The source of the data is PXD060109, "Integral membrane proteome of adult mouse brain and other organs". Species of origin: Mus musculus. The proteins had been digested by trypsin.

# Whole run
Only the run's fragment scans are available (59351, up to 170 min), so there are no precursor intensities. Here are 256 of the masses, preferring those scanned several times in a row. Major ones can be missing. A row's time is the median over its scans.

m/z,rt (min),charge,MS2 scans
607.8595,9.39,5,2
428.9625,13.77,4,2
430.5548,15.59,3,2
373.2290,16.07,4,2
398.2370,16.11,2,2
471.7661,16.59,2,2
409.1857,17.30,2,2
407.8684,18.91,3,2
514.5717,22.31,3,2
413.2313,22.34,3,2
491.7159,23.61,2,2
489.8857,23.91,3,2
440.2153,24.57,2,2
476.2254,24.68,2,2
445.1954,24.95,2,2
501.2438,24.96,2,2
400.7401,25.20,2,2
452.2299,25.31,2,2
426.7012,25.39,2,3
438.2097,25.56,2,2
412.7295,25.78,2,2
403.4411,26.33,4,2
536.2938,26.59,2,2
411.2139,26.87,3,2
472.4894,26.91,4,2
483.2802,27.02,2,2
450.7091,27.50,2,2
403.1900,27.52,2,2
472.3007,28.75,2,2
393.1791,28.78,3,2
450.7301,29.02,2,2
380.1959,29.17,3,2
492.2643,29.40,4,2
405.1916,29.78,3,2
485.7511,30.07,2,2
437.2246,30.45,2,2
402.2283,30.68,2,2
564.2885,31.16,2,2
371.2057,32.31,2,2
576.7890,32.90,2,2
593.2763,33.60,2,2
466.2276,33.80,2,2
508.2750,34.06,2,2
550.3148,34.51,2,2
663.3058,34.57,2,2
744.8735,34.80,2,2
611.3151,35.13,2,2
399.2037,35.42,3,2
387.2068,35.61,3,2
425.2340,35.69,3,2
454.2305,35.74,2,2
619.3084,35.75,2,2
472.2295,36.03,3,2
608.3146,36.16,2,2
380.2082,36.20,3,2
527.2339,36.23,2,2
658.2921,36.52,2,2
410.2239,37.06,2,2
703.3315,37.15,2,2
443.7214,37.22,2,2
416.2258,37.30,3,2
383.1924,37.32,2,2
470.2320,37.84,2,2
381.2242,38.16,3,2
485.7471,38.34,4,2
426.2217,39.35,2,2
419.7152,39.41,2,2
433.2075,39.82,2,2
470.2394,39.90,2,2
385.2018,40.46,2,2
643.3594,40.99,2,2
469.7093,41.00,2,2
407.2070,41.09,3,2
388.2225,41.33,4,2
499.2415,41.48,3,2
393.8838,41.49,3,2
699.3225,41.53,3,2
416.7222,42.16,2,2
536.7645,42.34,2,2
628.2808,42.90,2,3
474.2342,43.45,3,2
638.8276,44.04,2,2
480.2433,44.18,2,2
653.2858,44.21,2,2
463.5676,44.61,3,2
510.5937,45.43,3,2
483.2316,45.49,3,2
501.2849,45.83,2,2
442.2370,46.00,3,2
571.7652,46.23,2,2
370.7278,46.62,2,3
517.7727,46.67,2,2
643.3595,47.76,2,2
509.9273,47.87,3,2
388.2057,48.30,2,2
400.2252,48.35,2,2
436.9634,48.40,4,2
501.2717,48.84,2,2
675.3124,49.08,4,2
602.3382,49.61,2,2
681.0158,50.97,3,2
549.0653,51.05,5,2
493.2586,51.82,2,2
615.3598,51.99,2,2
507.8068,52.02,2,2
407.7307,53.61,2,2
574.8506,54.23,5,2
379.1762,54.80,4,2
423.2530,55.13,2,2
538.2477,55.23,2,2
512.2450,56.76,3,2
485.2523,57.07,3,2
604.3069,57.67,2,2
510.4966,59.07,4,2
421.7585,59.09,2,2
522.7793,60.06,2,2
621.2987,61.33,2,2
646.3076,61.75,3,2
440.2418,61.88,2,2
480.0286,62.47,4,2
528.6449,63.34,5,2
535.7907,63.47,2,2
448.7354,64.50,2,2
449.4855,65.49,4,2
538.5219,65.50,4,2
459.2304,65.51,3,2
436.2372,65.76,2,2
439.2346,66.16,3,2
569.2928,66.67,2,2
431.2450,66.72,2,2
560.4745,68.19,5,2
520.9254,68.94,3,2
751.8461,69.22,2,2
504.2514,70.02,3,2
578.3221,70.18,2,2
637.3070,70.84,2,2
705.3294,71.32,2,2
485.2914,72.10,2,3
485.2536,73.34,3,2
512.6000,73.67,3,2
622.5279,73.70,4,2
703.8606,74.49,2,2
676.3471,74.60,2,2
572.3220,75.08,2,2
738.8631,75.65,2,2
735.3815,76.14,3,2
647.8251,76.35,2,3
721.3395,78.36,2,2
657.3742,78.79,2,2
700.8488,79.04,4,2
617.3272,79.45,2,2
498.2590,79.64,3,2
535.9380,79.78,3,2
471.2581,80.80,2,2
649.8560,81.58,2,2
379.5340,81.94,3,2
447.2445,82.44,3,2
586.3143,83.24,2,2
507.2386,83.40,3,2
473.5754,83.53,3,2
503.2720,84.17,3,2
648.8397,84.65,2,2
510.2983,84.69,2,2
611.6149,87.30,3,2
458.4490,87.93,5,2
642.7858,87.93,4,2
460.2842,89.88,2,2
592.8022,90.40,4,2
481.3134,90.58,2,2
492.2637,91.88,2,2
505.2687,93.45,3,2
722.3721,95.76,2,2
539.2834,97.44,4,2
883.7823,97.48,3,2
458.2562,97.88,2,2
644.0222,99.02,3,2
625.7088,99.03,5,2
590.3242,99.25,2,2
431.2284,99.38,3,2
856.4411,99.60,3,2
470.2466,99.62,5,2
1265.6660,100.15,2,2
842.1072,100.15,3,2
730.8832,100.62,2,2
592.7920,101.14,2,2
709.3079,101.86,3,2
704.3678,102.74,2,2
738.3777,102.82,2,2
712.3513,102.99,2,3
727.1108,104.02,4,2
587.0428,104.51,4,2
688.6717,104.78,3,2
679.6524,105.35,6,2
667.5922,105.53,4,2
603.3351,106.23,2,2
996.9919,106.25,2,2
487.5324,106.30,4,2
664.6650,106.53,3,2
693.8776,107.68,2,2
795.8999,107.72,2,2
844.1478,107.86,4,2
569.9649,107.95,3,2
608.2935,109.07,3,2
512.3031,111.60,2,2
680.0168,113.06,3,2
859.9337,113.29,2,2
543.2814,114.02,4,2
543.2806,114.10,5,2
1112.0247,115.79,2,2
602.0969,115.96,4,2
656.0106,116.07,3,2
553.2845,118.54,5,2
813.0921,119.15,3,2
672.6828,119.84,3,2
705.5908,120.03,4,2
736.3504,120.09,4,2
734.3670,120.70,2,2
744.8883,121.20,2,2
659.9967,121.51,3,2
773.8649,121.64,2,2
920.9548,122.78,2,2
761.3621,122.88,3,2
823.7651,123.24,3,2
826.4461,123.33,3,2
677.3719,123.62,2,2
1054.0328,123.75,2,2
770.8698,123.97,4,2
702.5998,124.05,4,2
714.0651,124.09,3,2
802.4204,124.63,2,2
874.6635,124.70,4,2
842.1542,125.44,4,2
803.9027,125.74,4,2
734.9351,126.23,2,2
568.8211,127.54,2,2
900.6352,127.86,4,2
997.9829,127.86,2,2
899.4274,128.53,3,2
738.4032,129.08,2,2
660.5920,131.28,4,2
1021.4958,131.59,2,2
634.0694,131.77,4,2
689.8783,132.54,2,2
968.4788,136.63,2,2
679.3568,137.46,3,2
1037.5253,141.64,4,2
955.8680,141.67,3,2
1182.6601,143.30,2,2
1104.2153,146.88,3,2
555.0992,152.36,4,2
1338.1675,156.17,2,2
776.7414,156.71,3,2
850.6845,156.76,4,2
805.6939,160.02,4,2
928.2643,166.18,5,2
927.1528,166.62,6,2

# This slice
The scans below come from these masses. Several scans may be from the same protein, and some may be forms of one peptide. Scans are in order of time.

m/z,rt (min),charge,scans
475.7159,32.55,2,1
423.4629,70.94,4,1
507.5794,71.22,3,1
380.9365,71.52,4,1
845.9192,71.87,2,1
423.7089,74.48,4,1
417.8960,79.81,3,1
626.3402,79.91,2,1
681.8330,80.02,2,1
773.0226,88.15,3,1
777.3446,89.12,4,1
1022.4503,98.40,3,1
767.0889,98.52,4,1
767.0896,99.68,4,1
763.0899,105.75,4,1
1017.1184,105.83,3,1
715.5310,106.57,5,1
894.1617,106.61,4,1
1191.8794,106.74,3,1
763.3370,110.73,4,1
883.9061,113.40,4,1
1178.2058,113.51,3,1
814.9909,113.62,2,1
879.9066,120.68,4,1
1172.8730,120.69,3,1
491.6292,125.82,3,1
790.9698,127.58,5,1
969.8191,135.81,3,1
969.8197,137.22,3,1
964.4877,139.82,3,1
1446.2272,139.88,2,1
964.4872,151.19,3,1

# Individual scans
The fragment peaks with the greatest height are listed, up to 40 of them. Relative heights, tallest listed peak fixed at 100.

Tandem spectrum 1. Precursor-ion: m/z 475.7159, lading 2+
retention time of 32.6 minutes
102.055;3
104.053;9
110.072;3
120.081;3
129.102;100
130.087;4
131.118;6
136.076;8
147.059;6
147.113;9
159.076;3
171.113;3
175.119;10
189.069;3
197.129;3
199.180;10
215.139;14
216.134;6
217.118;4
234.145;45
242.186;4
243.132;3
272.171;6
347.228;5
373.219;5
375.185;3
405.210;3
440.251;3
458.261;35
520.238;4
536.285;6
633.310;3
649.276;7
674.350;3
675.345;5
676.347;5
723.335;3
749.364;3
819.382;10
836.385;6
Ion assignments: 147.113 -> y1 +K, 405.210 -> y4 +NSG, 520.238 -> y5 +D, 649.276 -> y6 +E, 819.382 -> y8 +GI, 189.069 -> b2 +MG, 129.102 -> y1-H2O, 130.087 -> y1-NH3, 102.055 -> imm E, 104.053 -> imm M
Best hit: MGIEDNSGK - highly likely, 90%
Protein: Sucrase-isomaltase, intestinal (Sis, F8VQM5)

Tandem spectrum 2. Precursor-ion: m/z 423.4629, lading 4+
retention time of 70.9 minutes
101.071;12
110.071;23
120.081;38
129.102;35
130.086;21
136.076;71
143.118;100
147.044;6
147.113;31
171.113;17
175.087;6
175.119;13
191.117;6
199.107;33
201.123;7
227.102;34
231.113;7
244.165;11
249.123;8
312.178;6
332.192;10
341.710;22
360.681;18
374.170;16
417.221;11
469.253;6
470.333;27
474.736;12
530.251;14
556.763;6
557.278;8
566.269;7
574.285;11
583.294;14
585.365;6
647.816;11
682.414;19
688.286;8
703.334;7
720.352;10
Ion assignments: 147.113 -> y1 +K, 332.192 -> y3 +GQ, 469.253 -> y4 +H, 583.294 -> y5 +N, 720.352 -> y6 +H, 360.681 -> y6++, 417.221 -> y7++ +L, 474.736 -> y8++ +D, 574.285 -> y10++ +AQ, 647.816 -> y11++ +F, 171.113 -> b2 +GL, 129.102 -> y1-H2O, 130.086 -> y1-NH3, 566.269 -> y5-NH3, 530.251 -> y9-NH3++, 143.118 -> a2, 199.107 -> PE-CO internal, 227.102 -> PE internal, 374.170 -> PEF internal, 101.071 -> imm Q, 110.071 -> imm H, 120.081 -> imm F
Best hit: GLPEFAQDLHNHGQK - almost certain, 99%
Protein: Sucrase-isomaltase, intestinal (Sis, F8VQM5)

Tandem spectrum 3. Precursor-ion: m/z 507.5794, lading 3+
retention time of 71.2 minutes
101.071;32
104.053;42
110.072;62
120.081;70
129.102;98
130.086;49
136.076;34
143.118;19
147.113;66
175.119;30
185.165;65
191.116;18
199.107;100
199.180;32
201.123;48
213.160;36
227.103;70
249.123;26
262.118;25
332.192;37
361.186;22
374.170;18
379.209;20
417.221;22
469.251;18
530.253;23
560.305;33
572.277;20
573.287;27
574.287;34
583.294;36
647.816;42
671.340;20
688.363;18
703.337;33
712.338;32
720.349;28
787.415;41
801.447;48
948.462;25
Compared with scan 2, this peptide measures about 170.11 Da lighter. Recurring here: scan 2's y1, y3, y4, y5, y6, y7++, y10++ and y11++.
Ion assignments: 147.113 -> y1 +K, 332.192 -> y3 +GQ, 469.251 -> y4 +H, 583.294 -> y5 +N, 720.349 -> y6 +H, 417.221 -> y7++ +L, 948.462 -> y8 +D, 574.287 -> y10++ +AQ, 647.816 -> y11++ +F, 712.338 -> y12++ +E, 227.103 -> b2 +PE, 374.170 -> b3 +F, 129.102 -> y1-H2O, 130.086 -> y1-NH3, 530.253 -> y9-NH3++, 199.107 -> a2, 101.071 -> imm Q, 110.072 -> imm H, 120.081 -> imm F
Best hit: PEFAQDLHNHGQK - almost certain, 99%
Protein: Sucrase-isomaltase, intestinal (Sis, F8VQM5)

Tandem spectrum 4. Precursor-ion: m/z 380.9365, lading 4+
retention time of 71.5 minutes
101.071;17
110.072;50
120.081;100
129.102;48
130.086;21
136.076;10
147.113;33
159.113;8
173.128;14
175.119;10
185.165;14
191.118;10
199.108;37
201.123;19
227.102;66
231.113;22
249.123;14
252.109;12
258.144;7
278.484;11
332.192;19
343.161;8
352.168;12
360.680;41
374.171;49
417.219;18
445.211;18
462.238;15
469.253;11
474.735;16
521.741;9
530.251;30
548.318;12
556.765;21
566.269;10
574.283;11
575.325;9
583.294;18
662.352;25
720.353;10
The same neutral mass as scan 3, at another charge and at about the same time. The peaks in common include that scan's b3, y1, y3, y4, y5, y6, y7++ and y10++.
Ion assignments: 147.113 -> y1 +K, 332.192 -> y3 +GQ, 469.253 -> y4 +H, 583.294 -> y5 +N, 720.353 -> y6 +H, 360.680 -> y6++, 417.219 -> y7++ +L, 278.484 -> y7+++, 474.735 -> y8++ +D, 574.283 -> y10++ +AQ, 227.102 -> b2 +PE, 374.171 -> b3 +F, 445.211 -> b4 +A, 129.102 -> y1-H2O, 130.086 -> y1-NH3, 258.144 -> y2-NH3, 566.269 -> y5-NH3, 352.168 -> y6-NH3++, 530.251 -> y9-NH3++, 199.108 -> a2, 252.109 -> HN internal, 101.071 -> imm Q, 110.072 -> imm H, 120.081 -> imm F
Best hit: PEFAQDLHNHGQK - almost certain, 99%
Protein: Sucrase-isomaltase, intestinal (Sis, F8VQM5)

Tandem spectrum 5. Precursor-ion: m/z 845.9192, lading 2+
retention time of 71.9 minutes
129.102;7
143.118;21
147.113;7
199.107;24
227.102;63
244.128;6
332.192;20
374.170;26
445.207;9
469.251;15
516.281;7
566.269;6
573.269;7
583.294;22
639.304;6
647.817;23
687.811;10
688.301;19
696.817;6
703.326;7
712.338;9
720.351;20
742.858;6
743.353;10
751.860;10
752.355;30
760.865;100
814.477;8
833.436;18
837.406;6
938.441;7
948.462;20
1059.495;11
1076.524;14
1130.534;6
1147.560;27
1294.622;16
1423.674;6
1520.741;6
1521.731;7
Same neutral mass as scan 2, in a different charge state. Recurring here: that scan's y1, y3, y4, y5, y6 and y11++.
Ion assignments: 147.113 -> y1 +K, 332.192 -> y3 +GQ, 469.251 -> y4 +H, 583.294 -> y5 +N, 720.351 -> y6 +H, 833.436 -> y7 +L, 948.462 -> y8 +D, 1076.524 -> y9 +Q, 1147.560 -> y10 +A, 1294.622 -> y11 +F, 647.817 -> y11++, 1423.674 -> y12 +E, 712.338 -> y12++, 760.865 -> y13++ +P, 129.102 -> y1-H2O, 566.269 -> y5-NH3, 703.326 -> y6-NH3, 1059.495 -> y9-NH3, 1130.534 -> y10-NH3, 639.304 -> y11-NH3++, 751.860 -> y13-H2O++, 752.355 -> y13-NH3++, 143.118 -> a2, 837.406 -> precursor-NH3++, 199.107 -> PE-CO internal, 227.102 -> PE internal, 374.170 -> PEF internal, 445.207 -> PEFA internal, 573.269 -> PEFAQ internal
Best hit: GLPEFAQDLHNHGQK - almost certain, 99%
Protein: Sucrase-isomaltase, intestinal (Sis, F8VQM5)

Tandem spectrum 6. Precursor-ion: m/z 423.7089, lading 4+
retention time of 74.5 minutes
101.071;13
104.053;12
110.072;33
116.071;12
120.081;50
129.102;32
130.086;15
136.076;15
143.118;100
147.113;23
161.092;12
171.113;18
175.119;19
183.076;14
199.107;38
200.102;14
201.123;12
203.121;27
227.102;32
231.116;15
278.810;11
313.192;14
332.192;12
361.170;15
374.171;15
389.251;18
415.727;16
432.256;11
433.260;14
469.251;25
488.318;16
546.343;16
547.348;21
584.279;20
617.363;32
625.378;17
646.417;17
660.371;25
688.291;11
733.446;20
Relative to scan 5, the neutral mass is about 0.98 Da heavier. Shared peaks include that scan's y1, y3 and y4. Shifted by that mass: that scan's y5 to 584.279.
Ion assignments: 147.113 -> y1 +K, 332.192 -> y3 +GQ, 469.251 -> y4 +H, 584.279 -> y5 +N[Deamidated], 361.170 -> y6++ +H, 278.810 -> y7+++ +L, 171.113 -> b2 +GL, 129.102 -> y1-H2O, 130.086 -> y1-NH3, 143.118 -> a2, 374.171 -> PEF internal, 688.291 -> PEFAQD internal, 101.071 -> imm Q, 110.072 -> imm H, 120.081 -> imm F
Best hit: GLPEFAQDLHN[Deamidated]HGQK - almost certain, 98%
Protein: Sucrase-isomaltase, intestinal (Sis, F8VQM5)

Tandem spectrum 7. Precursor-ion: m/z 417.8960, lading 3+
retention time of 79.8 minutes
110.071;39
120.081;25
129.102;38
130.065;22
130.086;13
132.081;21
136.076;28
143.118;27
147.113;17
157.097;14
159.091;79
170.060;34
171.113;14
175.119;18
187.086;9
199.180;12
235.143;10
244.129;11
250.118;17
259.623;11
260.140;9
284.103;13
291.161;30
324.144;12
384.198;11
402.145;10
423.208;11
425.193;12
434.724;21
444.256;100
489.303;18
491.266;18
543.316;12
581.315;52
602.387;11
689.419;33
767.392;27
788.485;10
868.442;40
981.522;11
Ion assignments: 147.113 -> y1 +K, 489.303 -> y4 +DKV, 602.387 -> y5 +L, 689.419 -> y6 +S, 788.485 -> y7 +V, 129.102 -> y1-H2O, 130.086 -> y1-NH3, 284.103 -> b2-NH3, 136.076 -> imm Y, 159.091 -> imm W
Best hit: WNYVSLDKVK - almost certain, 99%
Protein: Sucrase-isomaltase, intestinal (Sis, F8VQM5)
Probably co-isolated: VGIITWHPTAR (3+, m/z 417.57): 157.097 -> b2, 175.119 -> y1, 444.256 -> y4, 581.315 -> y5, 767.392 -> y6, 868.442 -> y7, 981.522 -> y8

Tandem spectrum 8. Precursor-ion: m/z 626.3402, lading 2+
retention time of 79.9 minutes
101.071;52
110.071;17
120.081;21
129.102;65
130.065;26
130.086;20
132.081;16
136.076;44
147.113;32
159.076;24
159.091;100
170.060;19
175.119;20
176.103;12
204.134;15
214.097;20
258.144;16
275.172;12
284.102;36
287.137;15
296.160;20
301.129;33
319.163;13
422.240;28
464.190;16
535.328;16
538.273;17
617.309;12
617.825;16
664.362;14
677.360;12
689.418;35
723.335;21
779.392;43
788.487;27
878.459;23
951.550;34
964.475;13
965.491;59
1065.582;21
The same neutral mass as scan 7, in a different charge state and at about the same time. The peaks in common include that scan's y1, y6 and y7.
Ion assignments: 147.113 -> y1 +K, 689.418 -> y6, 788.487 -> y7 +V, 951.550 -> y8 +Y, 1065.582 -> y9 +N, 301.129 -> b2 +WN, 464.190 -> b3 +Y, 129.102 -> y1-H2O, 130.086 -> y1-NH3, 284.102 -> b2-NH3, 617.825 -> precursor-NH3++, 136.076 -> imm Y, 159.091 -> imm W
Best hit: WNYVSLDKVK - almost certain, 99%
Protein: Sucrase-isomaltase, intestinal (Sis, F8VQM5)
Probably co-isolated: TGQSVDELFQK (2+, m/z 626.31): 159.076 -> b2, 275.172 -> y2, 287.137 -> b3, 422.240 -> y3, 664.362 -> y5, 779.392 -> y6, 878.459 -> y7, 965.491 -> y8

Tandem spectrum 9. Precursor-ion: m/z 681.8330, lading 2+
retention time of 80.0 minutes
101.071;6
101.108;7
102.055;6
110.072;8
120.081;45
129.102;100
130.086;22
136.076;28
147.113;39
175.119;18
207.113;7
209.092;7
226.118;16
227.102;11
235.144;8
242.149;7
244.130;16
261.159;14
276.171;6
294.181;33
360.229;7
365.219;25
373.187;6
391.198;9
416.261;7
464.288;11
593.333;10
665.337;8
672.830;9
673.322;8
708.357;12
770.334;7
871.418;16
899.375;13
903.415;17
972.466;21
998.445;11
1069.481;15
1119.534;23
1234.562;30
Ion assignments: 147.113 -> y1 +K, 294.181 -> y2 +F, 365.219 -> y3 +A, 464.288 -> y4 +V, 593.333 -> y5 +E, 708.357 -> y6 +D, 871.418 -> y7 +Y, 972.466 -> y8 +T, 1119.534 -> y9 +F, 1234.562 -> y10 +D, 244.130 -> b2 +KD, 391.198 -> b3 +F, 770.334 -> b6 +TYD, 899.375 -> b7 +E, 998.445 -> b8 +V, 1069.481 -> b9 +A, 129.102 -> y1-H2O, 130.086 -> y1-NH3, 276.171 -> y2-H2O, 226.118 -> b2-H2O, 227.102 -> b2-NH3, 373.187 -> b3-H2O, 101.108 -> a1, 672.830 -> precursor-H2O++, 673.322 -> precursor-NH3++, 102.055 -> imm E, 120.081 -> imm F, 136.076 -> imm Y
Best hit: KDFTYDEVAFK - almost certain, 99%
Protein: Sucrase-isomaltase, intestinal (Sis, F8VQM5)

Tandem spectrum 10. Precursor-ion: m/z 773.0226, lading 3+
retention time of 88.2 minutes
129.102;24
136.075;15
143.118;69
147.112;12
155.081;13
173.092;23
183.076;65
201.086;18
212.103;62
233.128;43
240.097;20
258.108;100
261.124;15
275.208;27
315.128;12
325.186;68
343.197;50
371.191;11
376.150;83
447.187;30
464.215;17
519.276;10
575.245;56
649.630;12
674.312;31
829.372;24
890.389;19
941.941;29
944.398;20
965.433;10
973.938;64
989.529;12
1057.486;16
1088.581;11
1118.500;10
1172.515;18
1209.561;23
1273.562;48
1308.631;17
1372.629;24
Ion assignments: 147.112 -> y1 +K, 275.208 -> y2 +K, 519.276 -> y4 +ED, 829.372 -> y6 +YM[Oxidation], 944.398 -> y7 +D, 1057.486 -> y8 +I, 1172.515 -> y9 +D, 1273.562 -> y10 +T, 1372.629 -> y11 +V, 973.938 -> y16++, 201.086 -> b2 +EA, 258.108 -> b3 +G, 371.191 -> b4 +I, 129.102 -> y1-H2O, 1209.561 -> y10-CH4SO, 1308.631 -> y11-CH4SO, 941.941 -> y16-CH4SO++, 183.076 -> b2-H2O, 240.097 -> b3-H2O, 173.092 -> a2, 343.197 -> a4, 233.128 -> PY-CO internal, 261.124 -> PY internal, 315.128 -> DAQ internal, 376.150 -> PYD internal, 447.187 -> PYDA internal, 575.245 -> PYDAQ internal, 674.312 -> PYDAQV internal, 136.075 -> imm Y
Best hit: EAGIPYDAQVTDIDYM[Oxidation]EDKK - almost certain, 99%
Protein: Sucrase-isomaltase, intestinal (Sis, F8VQM5)

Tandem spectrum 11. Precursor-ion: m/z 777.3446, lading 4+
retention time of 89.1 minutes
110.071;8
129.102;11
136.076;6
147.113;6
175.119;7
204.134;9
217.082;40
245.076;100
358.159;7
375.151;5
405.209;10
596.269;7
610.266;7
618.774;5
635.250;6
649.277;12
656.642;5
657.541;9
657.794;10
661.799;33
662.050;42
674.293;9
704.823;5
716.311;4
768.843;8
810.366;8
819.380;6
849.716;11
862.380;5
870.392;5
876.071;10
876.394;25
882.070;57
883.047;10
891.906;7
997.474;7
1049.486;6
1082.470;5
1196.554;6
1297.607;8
Ion assignments: 147.113 -> y1 +K, 204.134 -> y2 +G, 405.209 -> y4 +NS, 649.277 -> y6 +ED, 819.380 -> y8 +GI, 245.076 -> b2 +DE, 358.159 -> b3 +I, 610.266 -> b11++, 129.102 -> y1-H2O, 217.082 -> a2, 635.250 -> PGDNNH internal, 110.071 -> imm H, 136.076 -> imm Y
Best hit: DEIPGDNNHNLYGH[Carbamidomethyl]QTFFMGIEDNSGK - less likely, 20%; else DEIPGDNNH[Carbamidomethyl]NLYGHQTFFMGIEDNSGK - less likely, 5%; else DEIPGDNNHNLYGHQTFFM[Carbamidomethyl]GIEDNSGK - less likely, 5%; else none of these - more likely than not, 70%
Too few site-determining ions to place the modification firmly.
Protein: Sucrase-isomaltase, intestinal (Sis, F8VQM5), if the peptide is right

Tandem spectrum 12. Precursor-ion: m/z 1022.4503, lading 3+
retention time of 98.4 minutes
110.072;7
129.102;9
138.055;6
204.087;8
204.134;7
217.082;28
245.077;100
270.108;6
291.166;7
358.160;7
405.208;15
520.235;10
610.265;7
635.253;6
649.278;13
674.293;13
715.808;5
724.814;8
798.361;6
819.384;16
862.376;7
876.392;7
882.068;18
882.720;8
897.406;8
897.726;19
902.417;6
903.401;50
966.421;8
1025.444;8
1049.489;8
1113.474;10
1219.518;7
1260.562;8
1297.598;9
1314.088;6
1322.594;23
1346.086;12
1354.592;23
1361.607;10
Compared with scan 1, this peptide measures about 2114.91 Da heavier. Shared peaks include scan 1's y4, y5, y6 and y8.
Ion assignments: 204.134 -> y2 +GK, 291.166 -> y3 +S, 405.208 -> y4 +N, 520.235 -> y5 +D, 649.278 -> y6 +E, 819.384 -> y8 +GI, 966.421 -> y9 +M[Oxidation], 1260.562 -> y11 +FF, 1361.607 -> y12 +T, 1354.592 -> y24++, 245.077 -> b2 +DE, 358.160 -> b3 +I, 610.265 -> b11++, 903.401 -> b16++, 129.102 -> y1-H2O, 902.417 -> y9-CH4SO, 1049.489 -> y10-CH4SO, 1297.598 -> y12-CH4SO, 1322.594 -> y24-CH4SO++, 1346.086 -> y24-NH3++, 217.082 -> a2, 270.108 -> PGD internal, 635.253 -> PGDNNH internal, 110.072 -> imm H
Best hit: DEIPGDNNHNLYGHQTFFM[Oxidation]GIEDNSGK - almost certain, 99%
Protein: Sucrase-isomaltase, intestinal (Sis, F8VQM5)

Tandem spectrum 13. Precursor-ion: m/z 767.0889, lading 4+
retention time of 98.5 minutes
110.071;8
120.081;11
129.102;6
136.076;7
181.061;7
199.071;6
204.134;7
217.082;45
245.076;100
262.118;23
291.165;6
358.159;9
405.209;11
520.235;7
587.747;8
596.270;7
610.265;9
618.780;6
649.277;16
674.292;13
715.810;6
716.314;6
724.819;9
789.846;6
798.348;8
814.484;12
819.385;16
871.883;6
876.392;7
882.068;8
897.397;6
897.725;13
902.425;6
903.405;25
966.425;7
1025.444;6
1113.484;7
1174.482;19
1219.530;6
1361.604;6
The same neutral mass as scan 12, at another charge and at about the same time. Shared peaks include that scan's y2, y3, y4, y5, y6, y8, y9 and y12.
Ion assignments: 204.134 -> y2 +GK, 291.165 -> y3 +S, 405.209 -> y4 +N, 520.235 -> y5 +D, 649.277 -> y6 +E, 819.385 -> y8 +GI, 966.425 -> y9 +M[Oxidation], 1113.484 -> y10 +F, 1361.604 -> y12 +TF, 245.076 -> b2 +DE, 358.159 -> b3 +I, 1219.530 -> b11, 610.265 -> b11++, 129.102 -> y1-H2O, 902.425 -> y9-CH4SO, 217.082 -> a2, 110.071 -> imm H, 120.081 -> imm F, 136.076 -> imm Y
Best hit: DEIPGDNNHNLYGHQTFFM[Oxidation]GIEDNSGK - almost certain, 99%
Protein: Sucrase-isomaltase, intestinal (Sis, F8VQM5)

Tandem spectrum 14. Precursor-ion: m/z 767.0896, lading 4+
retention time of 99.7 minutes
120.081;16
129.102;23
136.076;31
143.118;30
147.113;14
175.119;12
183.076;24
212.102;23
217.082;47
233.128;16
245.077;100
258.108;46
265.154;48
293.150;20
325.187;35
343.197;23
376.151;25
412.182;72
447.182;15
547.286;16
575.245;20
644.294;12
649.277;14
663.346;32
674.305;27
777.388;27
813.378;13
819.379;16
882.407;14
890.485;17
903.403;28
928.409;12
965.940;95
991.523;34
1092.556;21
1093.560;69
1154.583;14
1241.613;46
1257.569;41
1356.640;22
Same neutral mass as scan 12, in a different charge state. Shared peaks include that scan's b2, y6 and y8.
Ion assignments: 147.113 -> y1 +K, 649.277 -> y6, 819.379 -> y8 +GI, 245.077 -> b2 +DE, 129.102 -> y1-H2O, 217.082 -> a2, 120.081 -> imm F, 136.076 -> imm Y
Best hit: DEIPGDNNHNLYGHQTFFM[Oxidation]GIEDNSGK - about even, 60%; else none of these - about even, 40%
Protein: Sucrase-isomaltase, intestinal (Sis, F8VQM5), if the peptide is right

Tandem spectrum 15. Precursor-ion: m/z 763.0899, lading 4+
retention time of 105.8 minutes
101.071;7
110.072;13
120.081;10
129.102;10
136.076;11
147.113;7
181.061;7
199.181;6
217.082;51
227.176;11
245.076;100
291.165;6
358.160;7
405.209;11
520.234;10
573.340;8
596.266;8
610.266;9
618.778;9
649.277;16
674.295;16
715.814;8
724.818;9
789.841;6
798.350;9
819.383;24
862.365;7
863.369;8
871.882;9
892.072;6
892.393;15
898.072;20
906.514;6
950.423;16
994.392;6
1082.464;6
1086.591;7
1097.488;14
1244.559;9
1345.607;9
Relative to scan 13, this peptide measures about 16.00 Da lighter. Shared peaks include scan 13's b2, b3, b11++, y3, y4, y5, y6 and y8. Shifted by that mass: that scan's y9 to 950.423, y10 to 1097.488, y12 to 1345.607.
Ion assignments: 147.113 -> y1 +K, 291.165 -> y3 +SG, 405.209 -> y4 +N, 520.234 -> y5 +D, 649.277 -> y6 +E, 819.383 -> y8 +GI, 950.423 -> y9 +M, 1097.488 -> y10 +F, 1244.559 -> y11 +F, 1345.607 -> y12 +T, 898.072 -> y24+++, 245.076 -> b2 +DE, 358.160 -> b3 +I, 610.266 -> b11++, 129.102 -> y1-H2O, 217.082 -> a2, 101.071 -> imm Q, 110.072 -> imm H, 120.081 -> imm F, 136.076 -> imm Y
Best hit: DEIPGDNNHNLYGHQTFFMGIEDNSGK - almost certain, 99%
Protein: Sucrase-isomaltase, intestinal (Sis, F8VQM5)

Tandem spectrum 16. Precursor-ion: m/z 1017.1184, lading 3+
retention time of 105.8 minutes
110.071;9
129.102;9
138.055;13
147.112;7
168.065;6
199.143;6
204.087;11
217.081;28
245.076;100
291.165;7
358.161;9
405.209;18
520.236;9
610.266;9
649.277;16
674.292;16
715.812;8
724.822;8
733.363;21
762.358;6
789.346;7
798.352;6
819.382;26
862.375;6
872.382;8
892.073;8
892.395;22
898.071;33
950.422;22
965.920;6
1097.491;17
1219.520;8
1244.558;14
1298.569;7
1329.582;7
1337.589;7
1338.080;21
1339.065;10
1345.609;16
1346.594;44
The same neutral mass as scan 15, at another charge and at about the same time. Shared peaks include that scan's y4, y5, y6, y8, y9, y10, y11 and y12.
Ion assignments: 147.112 -> y1 +K, 291.165 -> y3 +SG, 405.209 -> y4 +N, 520.236 -> y5 +D, 649.277 -> y6 +E, 762.358 -> y7 +I, 819.382 -> y8 +G, 950.422 -> y9 +M, 1097.491 -> y10 +F, 1244.558 -> y11 +F, 1345.609 -> y12 +T, 1346.594 -> y24++, 245.076 -> b2 +DE, 358.161 -> b3 +I, 1219.520 -> b11, 610.266 -> b11++, 129.102 -> y1-H2O, 1337.589 -> y24-H2O++, 1338.080 -> y24-NH3++, 217.081 -> a2, 110.071 -> imm H
Best hit: DEIPGDNNHNLYGHQTFFMGIEDNSGK - almost certain, 99%
Protein: Sucrase-isomaltase, intestinal (Sis, F8VQM5)

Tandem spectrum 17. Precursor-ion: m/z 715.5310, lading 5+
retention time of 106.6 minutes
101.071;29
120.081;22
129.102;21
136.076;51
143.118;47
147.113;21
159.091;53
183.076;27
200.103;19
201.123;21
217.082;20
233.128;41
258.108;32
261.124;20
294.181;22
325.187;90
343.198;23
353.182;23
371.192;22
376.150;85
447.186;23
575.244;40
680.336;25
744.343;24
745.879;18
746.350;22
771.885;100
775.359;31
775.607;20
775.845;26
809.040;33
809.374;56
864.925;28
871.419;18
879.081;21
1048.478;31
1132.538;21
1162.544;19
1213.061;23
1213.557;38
Ion assignments: -
Best hit: no confident match

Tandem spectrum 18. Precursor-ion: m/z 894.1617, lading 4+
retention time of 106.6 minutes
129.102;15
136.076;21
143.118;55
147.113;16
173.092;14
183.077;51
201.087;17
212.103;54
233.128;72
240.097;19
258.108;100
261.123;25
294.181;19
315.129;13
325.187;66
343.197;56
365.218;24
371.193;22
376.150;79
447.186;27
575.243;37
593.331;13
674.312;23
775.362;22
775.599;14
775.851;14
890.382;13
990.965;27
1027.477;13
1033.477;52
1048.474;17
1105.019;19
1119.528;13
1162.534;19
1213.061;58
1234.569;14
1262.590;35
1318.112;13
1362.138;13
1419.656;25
Ion assignments: -
Best hit: no reliable match

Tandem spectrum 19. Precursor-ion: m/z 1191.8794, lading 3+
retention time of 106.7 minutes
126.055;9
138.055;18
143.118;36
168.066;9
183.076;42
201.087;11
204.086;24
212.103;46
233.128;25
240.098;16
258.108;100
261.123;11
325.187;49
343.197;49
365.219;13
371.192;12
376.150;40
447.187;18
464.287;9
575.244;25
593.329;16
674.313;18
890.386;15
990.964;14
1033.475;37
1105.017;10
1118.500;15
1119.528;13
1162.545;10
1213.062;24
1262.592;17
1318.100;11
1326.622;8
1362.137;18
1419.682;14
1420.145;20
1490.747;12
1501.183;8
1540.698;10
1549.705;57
Ion assignments: -
Best hit: no confident match

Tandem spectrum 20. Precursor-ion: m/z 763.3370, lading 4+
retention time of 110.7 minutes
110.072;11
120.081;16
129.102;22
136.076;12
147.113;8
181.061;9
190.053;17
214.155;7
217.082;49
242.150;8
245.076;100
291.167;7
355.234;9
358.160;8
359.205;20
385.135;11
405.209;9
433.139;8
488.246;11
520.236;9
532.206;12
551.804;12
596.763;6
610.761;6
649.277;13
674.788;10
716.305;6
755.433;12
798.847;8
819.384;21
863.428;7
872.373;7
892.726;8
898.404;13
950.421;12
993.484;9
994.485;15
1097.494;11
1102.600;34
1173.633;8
Ion assignments: 147.113 -> y1 +K, 291.167 -> y3 +SG, 405.209 -> y4 +N, 520.236 -> y5 +D, 649.277 -> y6 +E, 819.384 -> y8 +GI, 950.421 -> y9 +M, 1097.494 -> y10 +F, 245.076 -> b2 +DE, 358.160 -> b3 +I, 610.761 -> b11++, 129.102 -> y1-H2O, 217.082 -> a2, 385.135 -> PGDN[Deamidated] internal, 110.072 -> imm H, 120.081 -> imm F, 136.076 -> imm Y
Best hit: DEIPGDN[Deamidated]NHNLYGHQTFFMGIEDNSGK - less likely, 30%; else DEIPGDNN[Deamidated]HNLYGHQTFFMGIEDNSGK - less likely, 30%; else DEIPGDNNHN[Deamidated]LYGHQTFFMGIEDNSGK - less likely, 25%; else none of these - less likely, 15%
Too few site-determining ions to place the modification firmly.
Protein: Sucrase-isomaltase, intestinal (Sis, F8VQM5)

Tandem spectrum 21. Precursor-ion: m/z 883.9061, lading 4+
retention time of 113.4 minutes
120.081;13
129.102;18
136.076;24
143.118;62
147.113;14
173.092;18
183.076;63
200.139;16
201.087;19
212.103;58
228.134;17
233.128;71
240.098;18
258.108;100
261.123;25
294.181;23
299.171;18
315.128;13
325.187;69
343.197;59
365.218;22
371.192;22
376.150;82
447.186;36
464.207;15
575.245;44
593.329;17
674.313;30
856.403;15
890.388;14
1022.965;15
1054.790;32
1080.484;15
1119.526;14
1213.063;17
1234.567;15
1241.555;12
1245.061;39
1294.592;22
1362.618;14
Compared with scan 10, the neutral mass is about 1215.55 Da heavier. The peaks in common include that scan's b2, b3, b4 and y1.
Ion assignments: 147.113 -> y1 +K, 294.181 -> y2 +F, 365.218 -> y3 +A, 593.329 -> y5 +EV, 1119.526 -> y9, 1234.567 -> y10 +D, 1022.965 -> y16++, 1080.484 -> y17++ +D, 1245.061 -> y20++ +TDI, 1294.592 -> y21++ +V, 201.087 -> b2 +EA, 258.108 -> b3 +G, 371.192 -> b4 +I, 129.102 -> y1-H2O, 1213.063 -> y20-CH4SO++, 183.076 -> b2-H2O, 240.098 -> b3-H2O, 173.092 -> a2, 343.197 -> a4, 200.139 -> QV-CO internal, 228.134 -> QV internal, 233.128 -> PY-CO internal, 261.123 -> PY internal, 299.171 -> AQV internal, 315.128 -> DAQ internal, 376.150 -> PYD internal, 447.186 -> PYDA internal, 575.245 -> PYDAQ internal, 674.313 -> PYDAQV internal, 120.081 -> imm F, 136.076 -> imm Y
Best hit: EAGIPYDAQVTDIDYM[Oxidation]EDKKDFTYDEVAFK - highly likely, 90%
Protein: Sucrase-isomaltase, intestinal (Sis, F8VQM5)

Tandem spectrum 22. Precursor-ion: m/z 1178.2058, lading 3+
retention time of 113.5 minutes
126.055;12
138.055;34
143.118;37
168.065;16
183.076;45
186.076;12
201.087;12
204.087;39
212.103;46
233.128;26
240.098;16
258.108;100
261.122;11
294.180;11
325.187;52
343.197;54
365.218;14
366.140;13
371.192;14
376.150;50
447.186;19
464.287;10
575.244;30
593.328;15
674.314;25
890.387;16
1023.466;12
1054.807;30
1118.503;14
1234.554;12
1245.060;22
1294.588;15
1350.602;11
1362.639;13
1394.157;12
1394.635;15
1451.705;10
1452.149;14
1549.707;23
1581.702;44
The same neutral mass as scan 21, in a different charge state and at about the same time. Recurring here: that scan's b3, b4, y2, y3, y5, y10, y20++ and y21++.
Ion assignments: 294.180 -> y2 +FK, 365.218 -> y3 +A, 464.287 -> y4 +V, 593.328 -> y5 +E, 1234.554 -> y10, 1245.060 -> y20++, 1294.588 -> y21++ +V, 1581.702 -> y26++, 201.087 -> b2 +EA, 258.108 -> b3 +G, 371.192 -> b4 +I, 1549.707 -> y26-CH4SO++, 183.076 -> b2-H2O, 240.098 -> b3-H2O, 343.197 -> a4, 376.150 -> PYD internal, 447.186 -> PYDA internal, 575.244 -> PYDAQ internal, 674.314 -> PYDAQV internal
Best hit: EAGIPYDAQVTDIDYM[Oxidation]EDKKDFTYDEVAFK - highly likely, 90%
Protein: Sucrase-isomaltase, intestinal (Sis, F8VQM5)

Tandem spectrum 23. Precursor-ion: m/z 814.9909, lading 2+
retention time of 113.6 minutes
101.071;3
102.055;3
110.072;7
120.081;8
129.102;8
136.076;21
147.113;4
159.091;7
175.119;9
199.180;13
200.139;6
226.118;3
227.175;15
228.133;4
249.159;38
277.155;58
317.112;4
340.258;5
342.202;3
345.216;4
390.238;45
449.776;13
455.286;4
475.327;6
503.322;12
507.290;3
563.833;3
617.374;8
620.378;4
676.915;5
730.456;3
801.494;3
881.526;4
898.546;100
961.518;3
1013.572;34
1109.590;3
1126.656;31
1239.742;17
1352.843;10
Ion assignments: 175.119 -> y1 +R, 617.374 -> y5, 730.456 -> y6 +I, 801.494 -> y7 +A, 898.546 -> y8 +P, 449.776 -> y8++, 1013.572 -> y9 +D, 507.290 -> y9++, 1126.656 -> y10 +L, 563.833 -> y10++, 1239.742 -> y11 +I, 620.378 -> y11++, 676.915 -> y12++ +I, 277.155 -> b2 +YI, 390.238 -> b3 +I, 503.322 -> b4 +I, 249.159 -> a2, 475.327 -> a4, 199.180 -> II-CO internal, 200.139 -> IN-CO internal, 227.175 -> II internal, 228.133 -> IN internal, 340.258 -> III internal, 342.202 -> ILD internal, 455.286 -> IILD internal, 136.076 -> imm Y
Best hit: YIIILDPAISINKR - almost certain, 99%
Protein: Sucrase-isomaltase, intestinal (Sis, F8VQM5)

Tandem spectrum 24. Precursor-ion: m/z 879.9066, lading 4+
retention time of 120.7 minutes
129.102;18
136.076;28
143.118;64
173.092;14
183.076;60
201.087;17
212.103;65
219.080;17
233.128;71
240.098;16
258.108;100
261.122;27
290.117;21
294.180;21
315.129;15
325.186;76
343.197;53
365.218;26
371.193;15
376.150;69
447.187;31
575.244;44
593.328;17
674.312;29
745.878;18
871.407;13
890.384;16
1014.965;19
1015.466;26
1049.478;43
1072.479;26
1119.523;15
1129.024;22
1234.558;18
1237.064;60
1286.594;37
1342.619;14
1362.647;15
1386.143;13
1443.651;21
Against scan 21, the neutral mass is about 16.00 Da lighter. Shared peaks include that scan's b2, b3, b4, y2, y3, y5, y9 and y10. Shifted by that mass, divided by the ion's charge: that scan's y16++ to 1014.965, y17++ to 1072.479, y20++ to 1237.064, y21++ to 1286.594.
Ion assignments: 294.180 -> y2 +FK, 365.218 -> y3 +A, 593.328 -> y5 +EV, 1119.523 -> y9, 1234.558 -> y10 +D, 1362.647 -> y11 +K, 745.878 -> y12++ +K, 1014.965 -> y16++, 1072.479 -> y17++ +D, 1129.024 -> y18++ +I, 1237.064 -> y20++ +TD, 1286.594 -> y21++ +V, 1386.143 -> y23++ +AQ, 1443.651 -> y24++ +D, 1049.478 -> y26+++ +PY, 201.087 -> b2 +EA, 258.108 -> b3 +G, 371.193 -> b4 +I, 129.102 -> y1-H2O, 183.076 -> b2-H2O, 240.098 -> b3-H2O, 173.092 -> a2, 343.197 -> a4, 233.128 -> PY-CO internal, 261.122 -> PY internal, 315.129 -> DAQ internal, 376.150 -> PYD internal, 447.187 -> PYDA internal, 575.244 -> PYDAQ internal, 674.312 -> PYDAQV internal, 136.076 -> imm Y, 1015.466 -> y16++ iso1
Best hit: EAGIPYDAQVTDIDYMEDKKDFTYDEVAFK - almost certain, 99%
Protein: Sucrase-isomaltase, intestinal (Sis, F8VQM5)

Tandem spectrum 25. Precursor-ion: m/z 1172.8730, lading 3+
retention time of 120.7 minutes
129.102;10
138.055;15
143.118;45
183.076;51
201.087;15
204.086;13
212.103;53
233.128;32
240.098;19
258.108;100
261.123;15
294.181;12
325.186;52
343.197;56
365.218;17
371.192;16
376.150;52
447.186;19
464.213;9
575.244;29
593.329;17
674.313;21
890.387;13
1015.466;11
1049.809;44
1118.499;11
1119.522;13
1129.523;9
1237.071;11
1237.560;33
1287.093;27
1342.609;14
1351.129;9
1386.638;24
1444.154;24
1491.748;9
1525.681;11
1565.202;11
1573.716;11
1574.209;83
The same neutral mass as scan 24, in a different charge state and at about the same time. Recurring here: scan 24's b2, b3, b4, y2, y3 and y5.
Ion assignments: 294.181 -> y2 +FK, 365.218 -> y3 +A, 593.329 -> y5 +EV, 1573.716 -> y26++, 201.087 -> b2 +EA, 258.108 -> b3 +G, 371.192 -> b4 +I, 129.102 -> y1-H2O, 1565.202 -> y26-NH3++, 183.076 -> b2-H2O, 240.098 -> b3-H2O, 343.197 -> a4, 376.150 -> PYD internal, 447.186 -> PYDA internal, 575.244 -> PYDAQ internal, 674.313 -> PYDAQV internal
Best hit: EAGIPYDAQVTDIDYMEDKKDFTYDEVAFK - highly likely, 90%
Protein: Sucrase-isomaltase, intestinal (Sis, F8VQM5)

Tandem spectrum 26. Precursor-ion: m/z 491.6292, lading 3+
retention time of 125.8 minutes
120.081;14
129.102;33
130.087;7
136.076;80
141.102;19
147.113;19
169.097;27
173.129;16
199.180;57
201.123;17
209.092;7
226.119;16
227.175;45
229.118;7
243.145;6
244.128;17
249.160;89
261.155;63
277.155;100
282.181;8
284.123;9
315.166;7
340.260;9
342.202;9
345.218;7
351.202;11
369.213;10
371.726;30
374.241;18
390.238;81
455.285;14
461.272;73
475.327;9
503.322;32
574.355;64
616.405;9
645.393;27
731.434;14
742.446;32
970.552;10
Relative to scan 23, the neutral mass is about 156.10 Da lighter. Recurring here: that scan's b2, b3 and b4. Moved by the same mass, divided by the ion's charge: that scan's y5 to 461.272 (y4 here), y6 to 574.355 (y5 here), y7 to 645.393 (y6 here), y8 to 742.446 (y7 here), y8++ to 371.726 (y7++ here).
Ion assignments: 147.113 -> y1 +K, 261.155 -> y2 +N, 374.241 -> y3 +I, 461.272 -> y4 +S, 574.355 -> y5 +I, 645.393 -> y6 +A, 742.446 -> y7 +P, 371.726 -> y7++, 970.552 -> y9 +LD, 277.155 -> b2 +YI, 390.238 -> b3 +I, 503.322 -> b4 +I, 616.405 -> b5 +L, 731.434 -> b6 +D, 129.102 -> y1-H2O, 130.087 -> y1-NH3, 243.145 -> y2-H2O, 244.128 -> y2-NH3, 249.160 -> a2, 475.327 -> a4, 141.102 -> PA-CO internal, 169.097 -> PA internal, 173.129 -> IS-CO internal, 199.180 -> II-CO internal, 201.123 -> IS internal, 227.175 -> II internal, 229.118 -> LD internal, 282.181 -> PAI internal, 284.123 -> DPA internal, 315.166 -> SIN internal, 340.260 -> III internal, 342.202 -> ILD internal, 369.213 -> PAIS internal, 455.285 -> IILD internal, 136.076 -> imm Y
Best hit: YIIILDPAISINK - almost certain, 99%
Protein: Sucrase-isomaltase, intestinal (Sis, F8VQM5)

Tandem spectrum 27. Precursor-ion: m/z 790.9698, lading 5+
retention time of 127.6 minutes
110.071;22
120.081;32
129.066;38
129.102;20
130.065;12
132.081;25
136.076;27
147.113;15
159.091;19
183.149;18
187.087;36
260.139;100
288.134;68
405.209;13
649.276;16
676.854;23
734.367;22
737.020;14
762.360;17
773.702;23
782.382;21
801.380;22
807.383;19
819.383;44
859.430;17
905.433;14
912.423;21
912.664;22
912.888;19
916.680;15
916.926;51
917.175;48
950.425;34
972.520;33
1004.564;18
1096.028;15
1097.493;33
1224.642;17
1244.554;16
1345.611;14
Relative to scan 16, the neutral mass is about 901.48 Da heavier. Recurring here: that scan's y4, y6, y7, y8, y9, y10, y11 and y12.
Ion assignments: 147.113 -> y1 +K, 405.209 -> y4 +NSG, 649.276 -> y6 +ED, 762.360 -> y7 +I, 819.383 -> y8 +G, 950.425 -> y9 +M, 1097.493 -> y10 +F, 1244.554 -> y11 +F, 1345.611 -> y12 +T, 288.134 -> b2 +TW, 129.102 -> y1-H2O, 801.380 -> y8-H2O, 260.139 -> a2, 110.071 -> imm H, 120.081 -> imm F, 136.076 -> imm Y, 159.091 -> imm W
Best hit: TWPIFTRDEIPGDNNHNLYGHQTFFMGIEDNSGK - highly likely, 90%
Protein: Sucrase-isomaltase, intestinal (Sis, F8VQM5)

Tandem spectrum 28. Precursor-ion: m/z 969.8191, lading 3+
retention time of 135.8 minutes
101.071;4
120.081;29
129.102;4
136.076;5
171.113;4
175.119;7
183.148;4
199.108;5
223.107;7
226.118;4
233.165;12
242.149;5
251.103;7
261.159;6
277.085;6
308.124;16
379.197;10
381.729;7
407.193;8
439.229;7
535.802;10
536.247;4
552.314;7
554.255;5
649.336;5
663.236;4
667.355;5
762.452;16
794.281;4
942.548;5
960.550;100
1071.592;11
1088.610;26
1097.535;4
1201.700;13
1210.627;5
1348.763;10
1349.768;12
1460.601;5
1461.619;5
Ion assignments: 175.119 -> y1 +R, 439.229 -> y3 +TY, 552.314 -> y4 +I, 762.452 -> y6 +PI, 381.729 -> y6++, 960.550 -> y8 +PT, 1088.610 -> y9 +Q, 1201.700 -> y10 +I, 1348.763 -> y11 +F, 251.103 -> b2 +SY, 308.124 -> b3 +G, 407.193 -> b4 +V, 554.255 -> b5 +F, 942.548 -> y8-H2O, 1071.592 -> y9-NH3, 535.802 -> y9-H2O++, 536.247 -> b5-H2O, 649.336 -> b6-H2O, 223.107 -> a2, 379.197 -> a4, 171.113 -> PT-CO internal, 199.108 -> PT internal, 226.118 -> QP internal, 233.165 -> FL-CO internal, 242.149 -> IQ internal, 261.159 -> FL internal, 277.085 -> M[Oxidation]E internal, 101.071 -> imm Q, 120.081 -> imm F, 136.076 -> imm Y, 1349.768 -> y11 iso1
Best hit: SYGVFLMNSNAM[Oxidation]EVFIQPTPIITYR - more likely than not, 70%; else SYGVFLM[Oxidation]NSNAMEVFIQPTPIITYR - less likely, 30%
Too few site-determining ions to place the modification firmly.
Protein: Sucrase-isomaltase, intestinal (Sis, F8VQM5)

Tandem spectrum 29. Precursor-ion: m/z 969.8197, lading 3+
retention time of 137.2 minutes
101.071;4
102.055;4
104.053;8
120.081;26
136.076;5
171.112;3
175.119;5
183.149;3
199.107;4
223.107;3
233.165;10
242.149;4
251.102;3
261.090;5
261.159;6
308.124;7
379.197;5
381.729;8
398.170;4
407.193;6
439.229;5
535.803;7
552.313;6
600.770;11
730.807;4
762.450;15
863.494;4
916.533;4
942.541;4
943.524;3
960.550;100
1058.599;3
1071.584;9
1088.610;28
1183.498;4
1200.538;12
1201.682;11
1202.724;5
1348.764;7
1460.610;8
Ion assignments: 175.119 -> y1 +R, 439.229 -> y3 +TY, 552.313 -> y4 +I, 762.450 -> y6 +PI, 381.729 -> y6++, 863.494 -> y7 +T, 960.550 -> y8 +P, 1088.610 -> y9 +Q, 1201.682 -> y10 +I, 1348.764 -> y11 +F, 251.102 -> b2 +SY, 308.124 -> b3 +G, 407.193 -> b4 +V, 1200.538 -> b11, 1460.610 -> b13 +ME, 942.541 -> y8-H2O, 943.524 -> y8-NH3, 1071.584 -> y9-NH3, 535.803 -> y9-H2O++, 1183.498 -> b11-NH3, 223.107 -> a2, 379.197 -> a4, 171.112 -> PT-CO internal, 199.107 -> PT internal, 233.165 -> FL-CO internal, 242.149 -> IQ internal, 261.090 -> ME internal, 261.159 -> FL internal, 101.071 -> imm Q, 102.055 -> imm E, 104.053 -> imm M, 120.081 -> imm F, 136.076 -> imm Y
Best hit: SYGVFLM[Oxidation]NSNAMEVFIQPTPIITYR - almost certain, 99%
Protein: Sucrase-isomaltase, intestinal (Sis, F8VQM5)

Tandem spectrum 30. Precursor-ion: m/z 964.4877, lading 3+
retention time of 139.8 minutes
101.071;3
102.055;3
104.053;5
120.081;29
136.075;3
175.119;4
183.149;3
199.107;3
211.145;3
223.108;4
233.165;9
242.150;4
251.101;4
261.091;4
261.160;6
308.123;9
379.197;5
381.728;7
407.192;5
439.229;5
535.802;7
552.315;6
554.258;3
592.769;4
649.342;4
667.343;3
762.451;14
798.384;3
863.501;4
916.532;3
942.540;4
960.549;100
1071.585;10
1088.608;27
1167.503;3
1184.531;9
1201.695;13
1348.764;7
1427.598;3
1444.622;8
Compared with scan 29, the neutral mass is about 16.00 Da lighter. The peaks in common include that scan's y4, y6, y6++, y7, y8, y9, y10 and y11. Shifted by that mass: scan 29's b11 to 1184.531, b13 to 1444.622.
Ion assignments: 175.119 -> y1 +R, 439.229 -> y3 +TY, 552.315 -> y4 +I, 762.451 -> y6 +PI, 381.728 -> y6++, 863.501 -> y7 +T, 960.549 -> y8 +P, 1088.608 -> y9 +Q, 1201.695 -> y10 +I, 1348.764 -> y11 +F, 251.101 -> b2 +SY, 308.123 -> b3 +G, 407.192 -> b4 +V, 554.258 -> b5 +F, 667.343 -> b6 +L, 798.384 -> b7 +M, 1184.531 -> b11, 1444.622 -> b13 +ME, 942.540 -> y8-H2O, 1071.585 -> y9-NH3, 535.802 -> y9-H2O++, 1167.503 -> b11-NH3, 1427.598 -> b13-NH3, 223.108 -> a2, 379.197 -> a4, 183.149 -> PI-CO internal, 199.107 -> PT internal, 211.145 -> PI internal, 233.165 -> FL-CO internal, 242.150 -> IQ internal, 261.091 -> ME internal, 261.160 -> FL internal, 101.071 -> imm Q, 102.055 -> imm E, 104.053 -> imm M, 120.081 -> imm F, 136.075 -> imm Y
Best hit: SYGVFLMNSNAMEVFIQPTPIITYR - almost certain, 99%
Protein: Sucrase-isomaltase, intestinal (Sis, F8VQM5)

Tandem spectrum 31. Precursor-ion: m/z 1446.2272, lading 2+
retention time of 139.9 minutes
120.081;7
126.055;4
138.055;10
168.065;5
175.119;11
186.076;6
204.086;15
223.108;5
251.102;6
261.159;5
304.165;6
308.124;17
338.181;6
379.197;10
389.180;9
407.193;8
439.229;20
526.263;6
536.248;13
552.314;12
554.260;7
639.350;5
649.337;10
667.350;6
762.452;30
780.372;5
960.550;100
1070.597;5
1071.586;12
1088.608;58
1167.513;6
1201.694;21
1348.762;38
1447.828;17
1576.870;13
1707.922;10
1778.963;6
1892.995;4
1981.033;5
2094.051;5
The same neutral mass as scan 30, at another charge and at about the same time. Recurring here: scan 30's y1, y3, y4, y6, y8, y9, y10 and y11.
Ion assignments: 175.119 -> y1 +R, 338.181 -> y2 +Y, 439.229 -> y3 +T, 552.314 -> y4 +I, 762.452 -> y6 +PI, 960.550 -> y8 +PT, 1088.608 -> y9 +Q, 1201.694 -> y10 +I, 1348.762 -> y11 +F, 1447.828 -> y12 +V, 1576.870 -> y13 +E, 1707.922 -> y14 +M, 1778.963 -> y15 +A, 1892.995 -> y16 +N, 2094.051 -> y18 +NS, 251.102 -> b2 +SY, 308.124 -> b3 +G, 407.193 -> b4 +V, 554.260 -> b5 +F, 667.350 -> b6 +L, 1070.597 -> y9-H2O, 1071.586 -> y9-NH3, 389.180 -> b4-H2O, 536.248 -> b5-H2O, 649.337 -> b6-H2O, 780.372 -> b7-H2O, 1167.513 -> b11-NH3, 223.108 -> a2, 379.197 -> a4, 526.263 -> a5, 639.350 -> a6, 261.159 -> FL internal, 304.165 -> GVF internal, 120.081 -> imm F
Best hit: SYGVFLMNSNAMEVFIQPTPIITYR - almost certain, 99%
Protein: Sucrase-isomaltase, intestinal (Sis, F8VQM5)

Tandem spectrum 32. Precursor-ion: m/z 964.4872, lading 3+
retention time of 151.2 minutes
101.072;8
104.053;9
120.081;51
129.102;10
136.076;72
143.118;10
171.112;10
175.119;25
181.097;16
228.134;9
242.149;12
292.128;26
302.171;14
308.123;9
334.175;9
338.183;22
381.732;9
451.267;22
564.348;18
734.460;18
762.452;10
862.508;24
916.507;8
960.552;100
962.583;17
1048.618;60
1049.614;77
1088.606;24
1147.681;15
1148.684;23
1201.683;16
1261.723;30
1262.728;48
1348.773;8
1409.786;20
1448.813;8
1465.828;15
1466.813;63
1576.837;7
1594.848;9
Same neutral mass as scan 31, at another charge, but 11 min later. Recurring here: scan 31's b3, y1, y2, y6, y8, y9, y10 and y11.
Ion assignments: 175.119 -> y1 +R, 338.183 -> y2 +Y, 762.452 -> y6, 381.732 -> y6++, 960.552 -> y8 +PT, 1088.606 -> y9 +Q, 1201.683 -> y10 +I, 1348.773 -> y11 +F, 308.123 -> b3 +SYG, 101.072 -> imm Q, 104.053 -> imm M, 120.081 -> imm F, 136.076 -> imm Y
Best hit: SYGVFLMNSNAMEVFIQPTPIITYR - highly likely, 90%
Protein: Sucrase-isomaltase, intestinal (Sis, F8VQM5)
Probably co-isolated: GLYQGFNVSVQGIIIYR (2+, m/z 964.02): 171.112 -> b2, 334.175 -> b3, 451.267 -> y3, 564.348 -> y4, 734.460 -> y6, 1048.618 -> y9, 1147.681 -> y10, 1261.723 -> y11

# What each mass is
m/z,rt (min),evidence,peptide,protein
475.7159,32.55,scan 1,MGIEDNSGK,Sis
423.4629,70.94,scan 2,GLPEFAQDLHNHGQK,Sis
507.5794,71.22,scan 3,PEFAQDLHNHGQK,Sis
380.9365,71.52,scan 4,PEFAQDLHNHGQK,Sis
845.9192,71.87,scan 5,GLPEFAQDLHNHGQK,Sis
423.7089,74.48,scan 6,GLPEFAQDLHN[Deamidated]HGQK,Sis
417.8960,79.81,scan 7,WNYVSLDKVK,Sis
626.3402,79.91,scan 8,WNYVSLDKVK,Sis
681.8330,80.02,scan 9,KDFTYDEVAFK,Sis
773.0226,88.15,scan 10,EAGIPYDAQVTDIDYM[Oxidation]EDKK,Sis
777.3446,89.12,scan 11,DEIPGDNNHNLYGH[Carbamidomethyl]QTFFMGIEDNSGK (only a guess),"Sis, if the peptide is right"
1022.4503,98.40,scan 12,DEIPGDNNHNLYGHQTFFM[Oxidation]GIEDNSGK,Sis
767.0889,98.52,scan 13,DEIPGDNNHNLYGHQTFFM[Oxidation]GIEDNSGK,Sis
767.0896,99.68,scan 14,DEIPGDNNHNLYGHQTFFM[Oxidation]GIEDNSGK (uncertain),"Sis, if the peptide is right"
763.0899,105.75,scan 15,DEIPGDNNHNLYGHQTFFMGIEDNSGK,Sis
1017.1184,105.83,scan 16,DEIPGDNNHNLYGHQTFFMGIEDNSGK,Sis
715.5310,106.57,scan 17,no label,-
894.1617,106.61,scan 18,no label,-
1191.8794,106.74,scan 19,no label,-
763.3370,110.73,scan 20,DEIPGDN[Deamidated]NHNLYGHQTFFMGIEDNSGK (site uncertain),Sis
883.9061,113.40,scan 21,EAGIPYDAQVTDIDYM[Oxidation]EDKKDFTYDEVAFK,Sis
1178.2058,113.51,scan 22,EAGIPYDAQVTDIDYM[Oxidation]EDKKDFTYDEVAFK,Sis
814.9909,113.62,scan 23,YIIILDPAISINKR,Sis
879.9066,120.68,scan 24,EAGIPYDAQVTDIDYMEDKKDFTYDEVAFK,Sis
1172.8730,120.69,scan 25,EAGIPYDAQVTDIDYMEDKKDFTYDEVAFK,Sis
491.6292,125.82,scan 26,YIIILDPAISINK,Sis
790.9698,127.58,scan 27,TWPIFTRDEIPGDNNHNLYGHQTFFMGIEDNSGK,Sis
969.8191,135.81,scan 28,SYGVFLMNSNAM[Oxidation]EVFIQPTPIITYR (site uncertain),Sis
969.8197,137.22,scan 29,SYGVFLM[Oxidation]NSNAMEVFIQPTPIITYR,Sis
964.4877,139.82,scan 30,SYGVFLMNSNAMEVFIQPTPIITYR,Sis
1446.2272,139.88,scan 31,SYGVFLMNSNAMEVFIQPTPIITYR,Sis
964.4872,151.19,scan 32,SYGVFLMNSNAMEVFIQPTPIITYR,Sis

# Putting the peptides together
- Scans 1, 2, 3, 4, 5, 6, 7, 8, 9, 10, 12, 13, 15, 16, 20, 21, 22, 23, 24, 25, 26, 27, 28, 29, 30, 31 and 32: 12 peptides of Sucrase-isomaltase, intestinal (Sis, F8VQM5). These scans cover residues 247-305, 350-359 and 367-425 of its 1818 residues. Scans 11 and 14 may belong here too.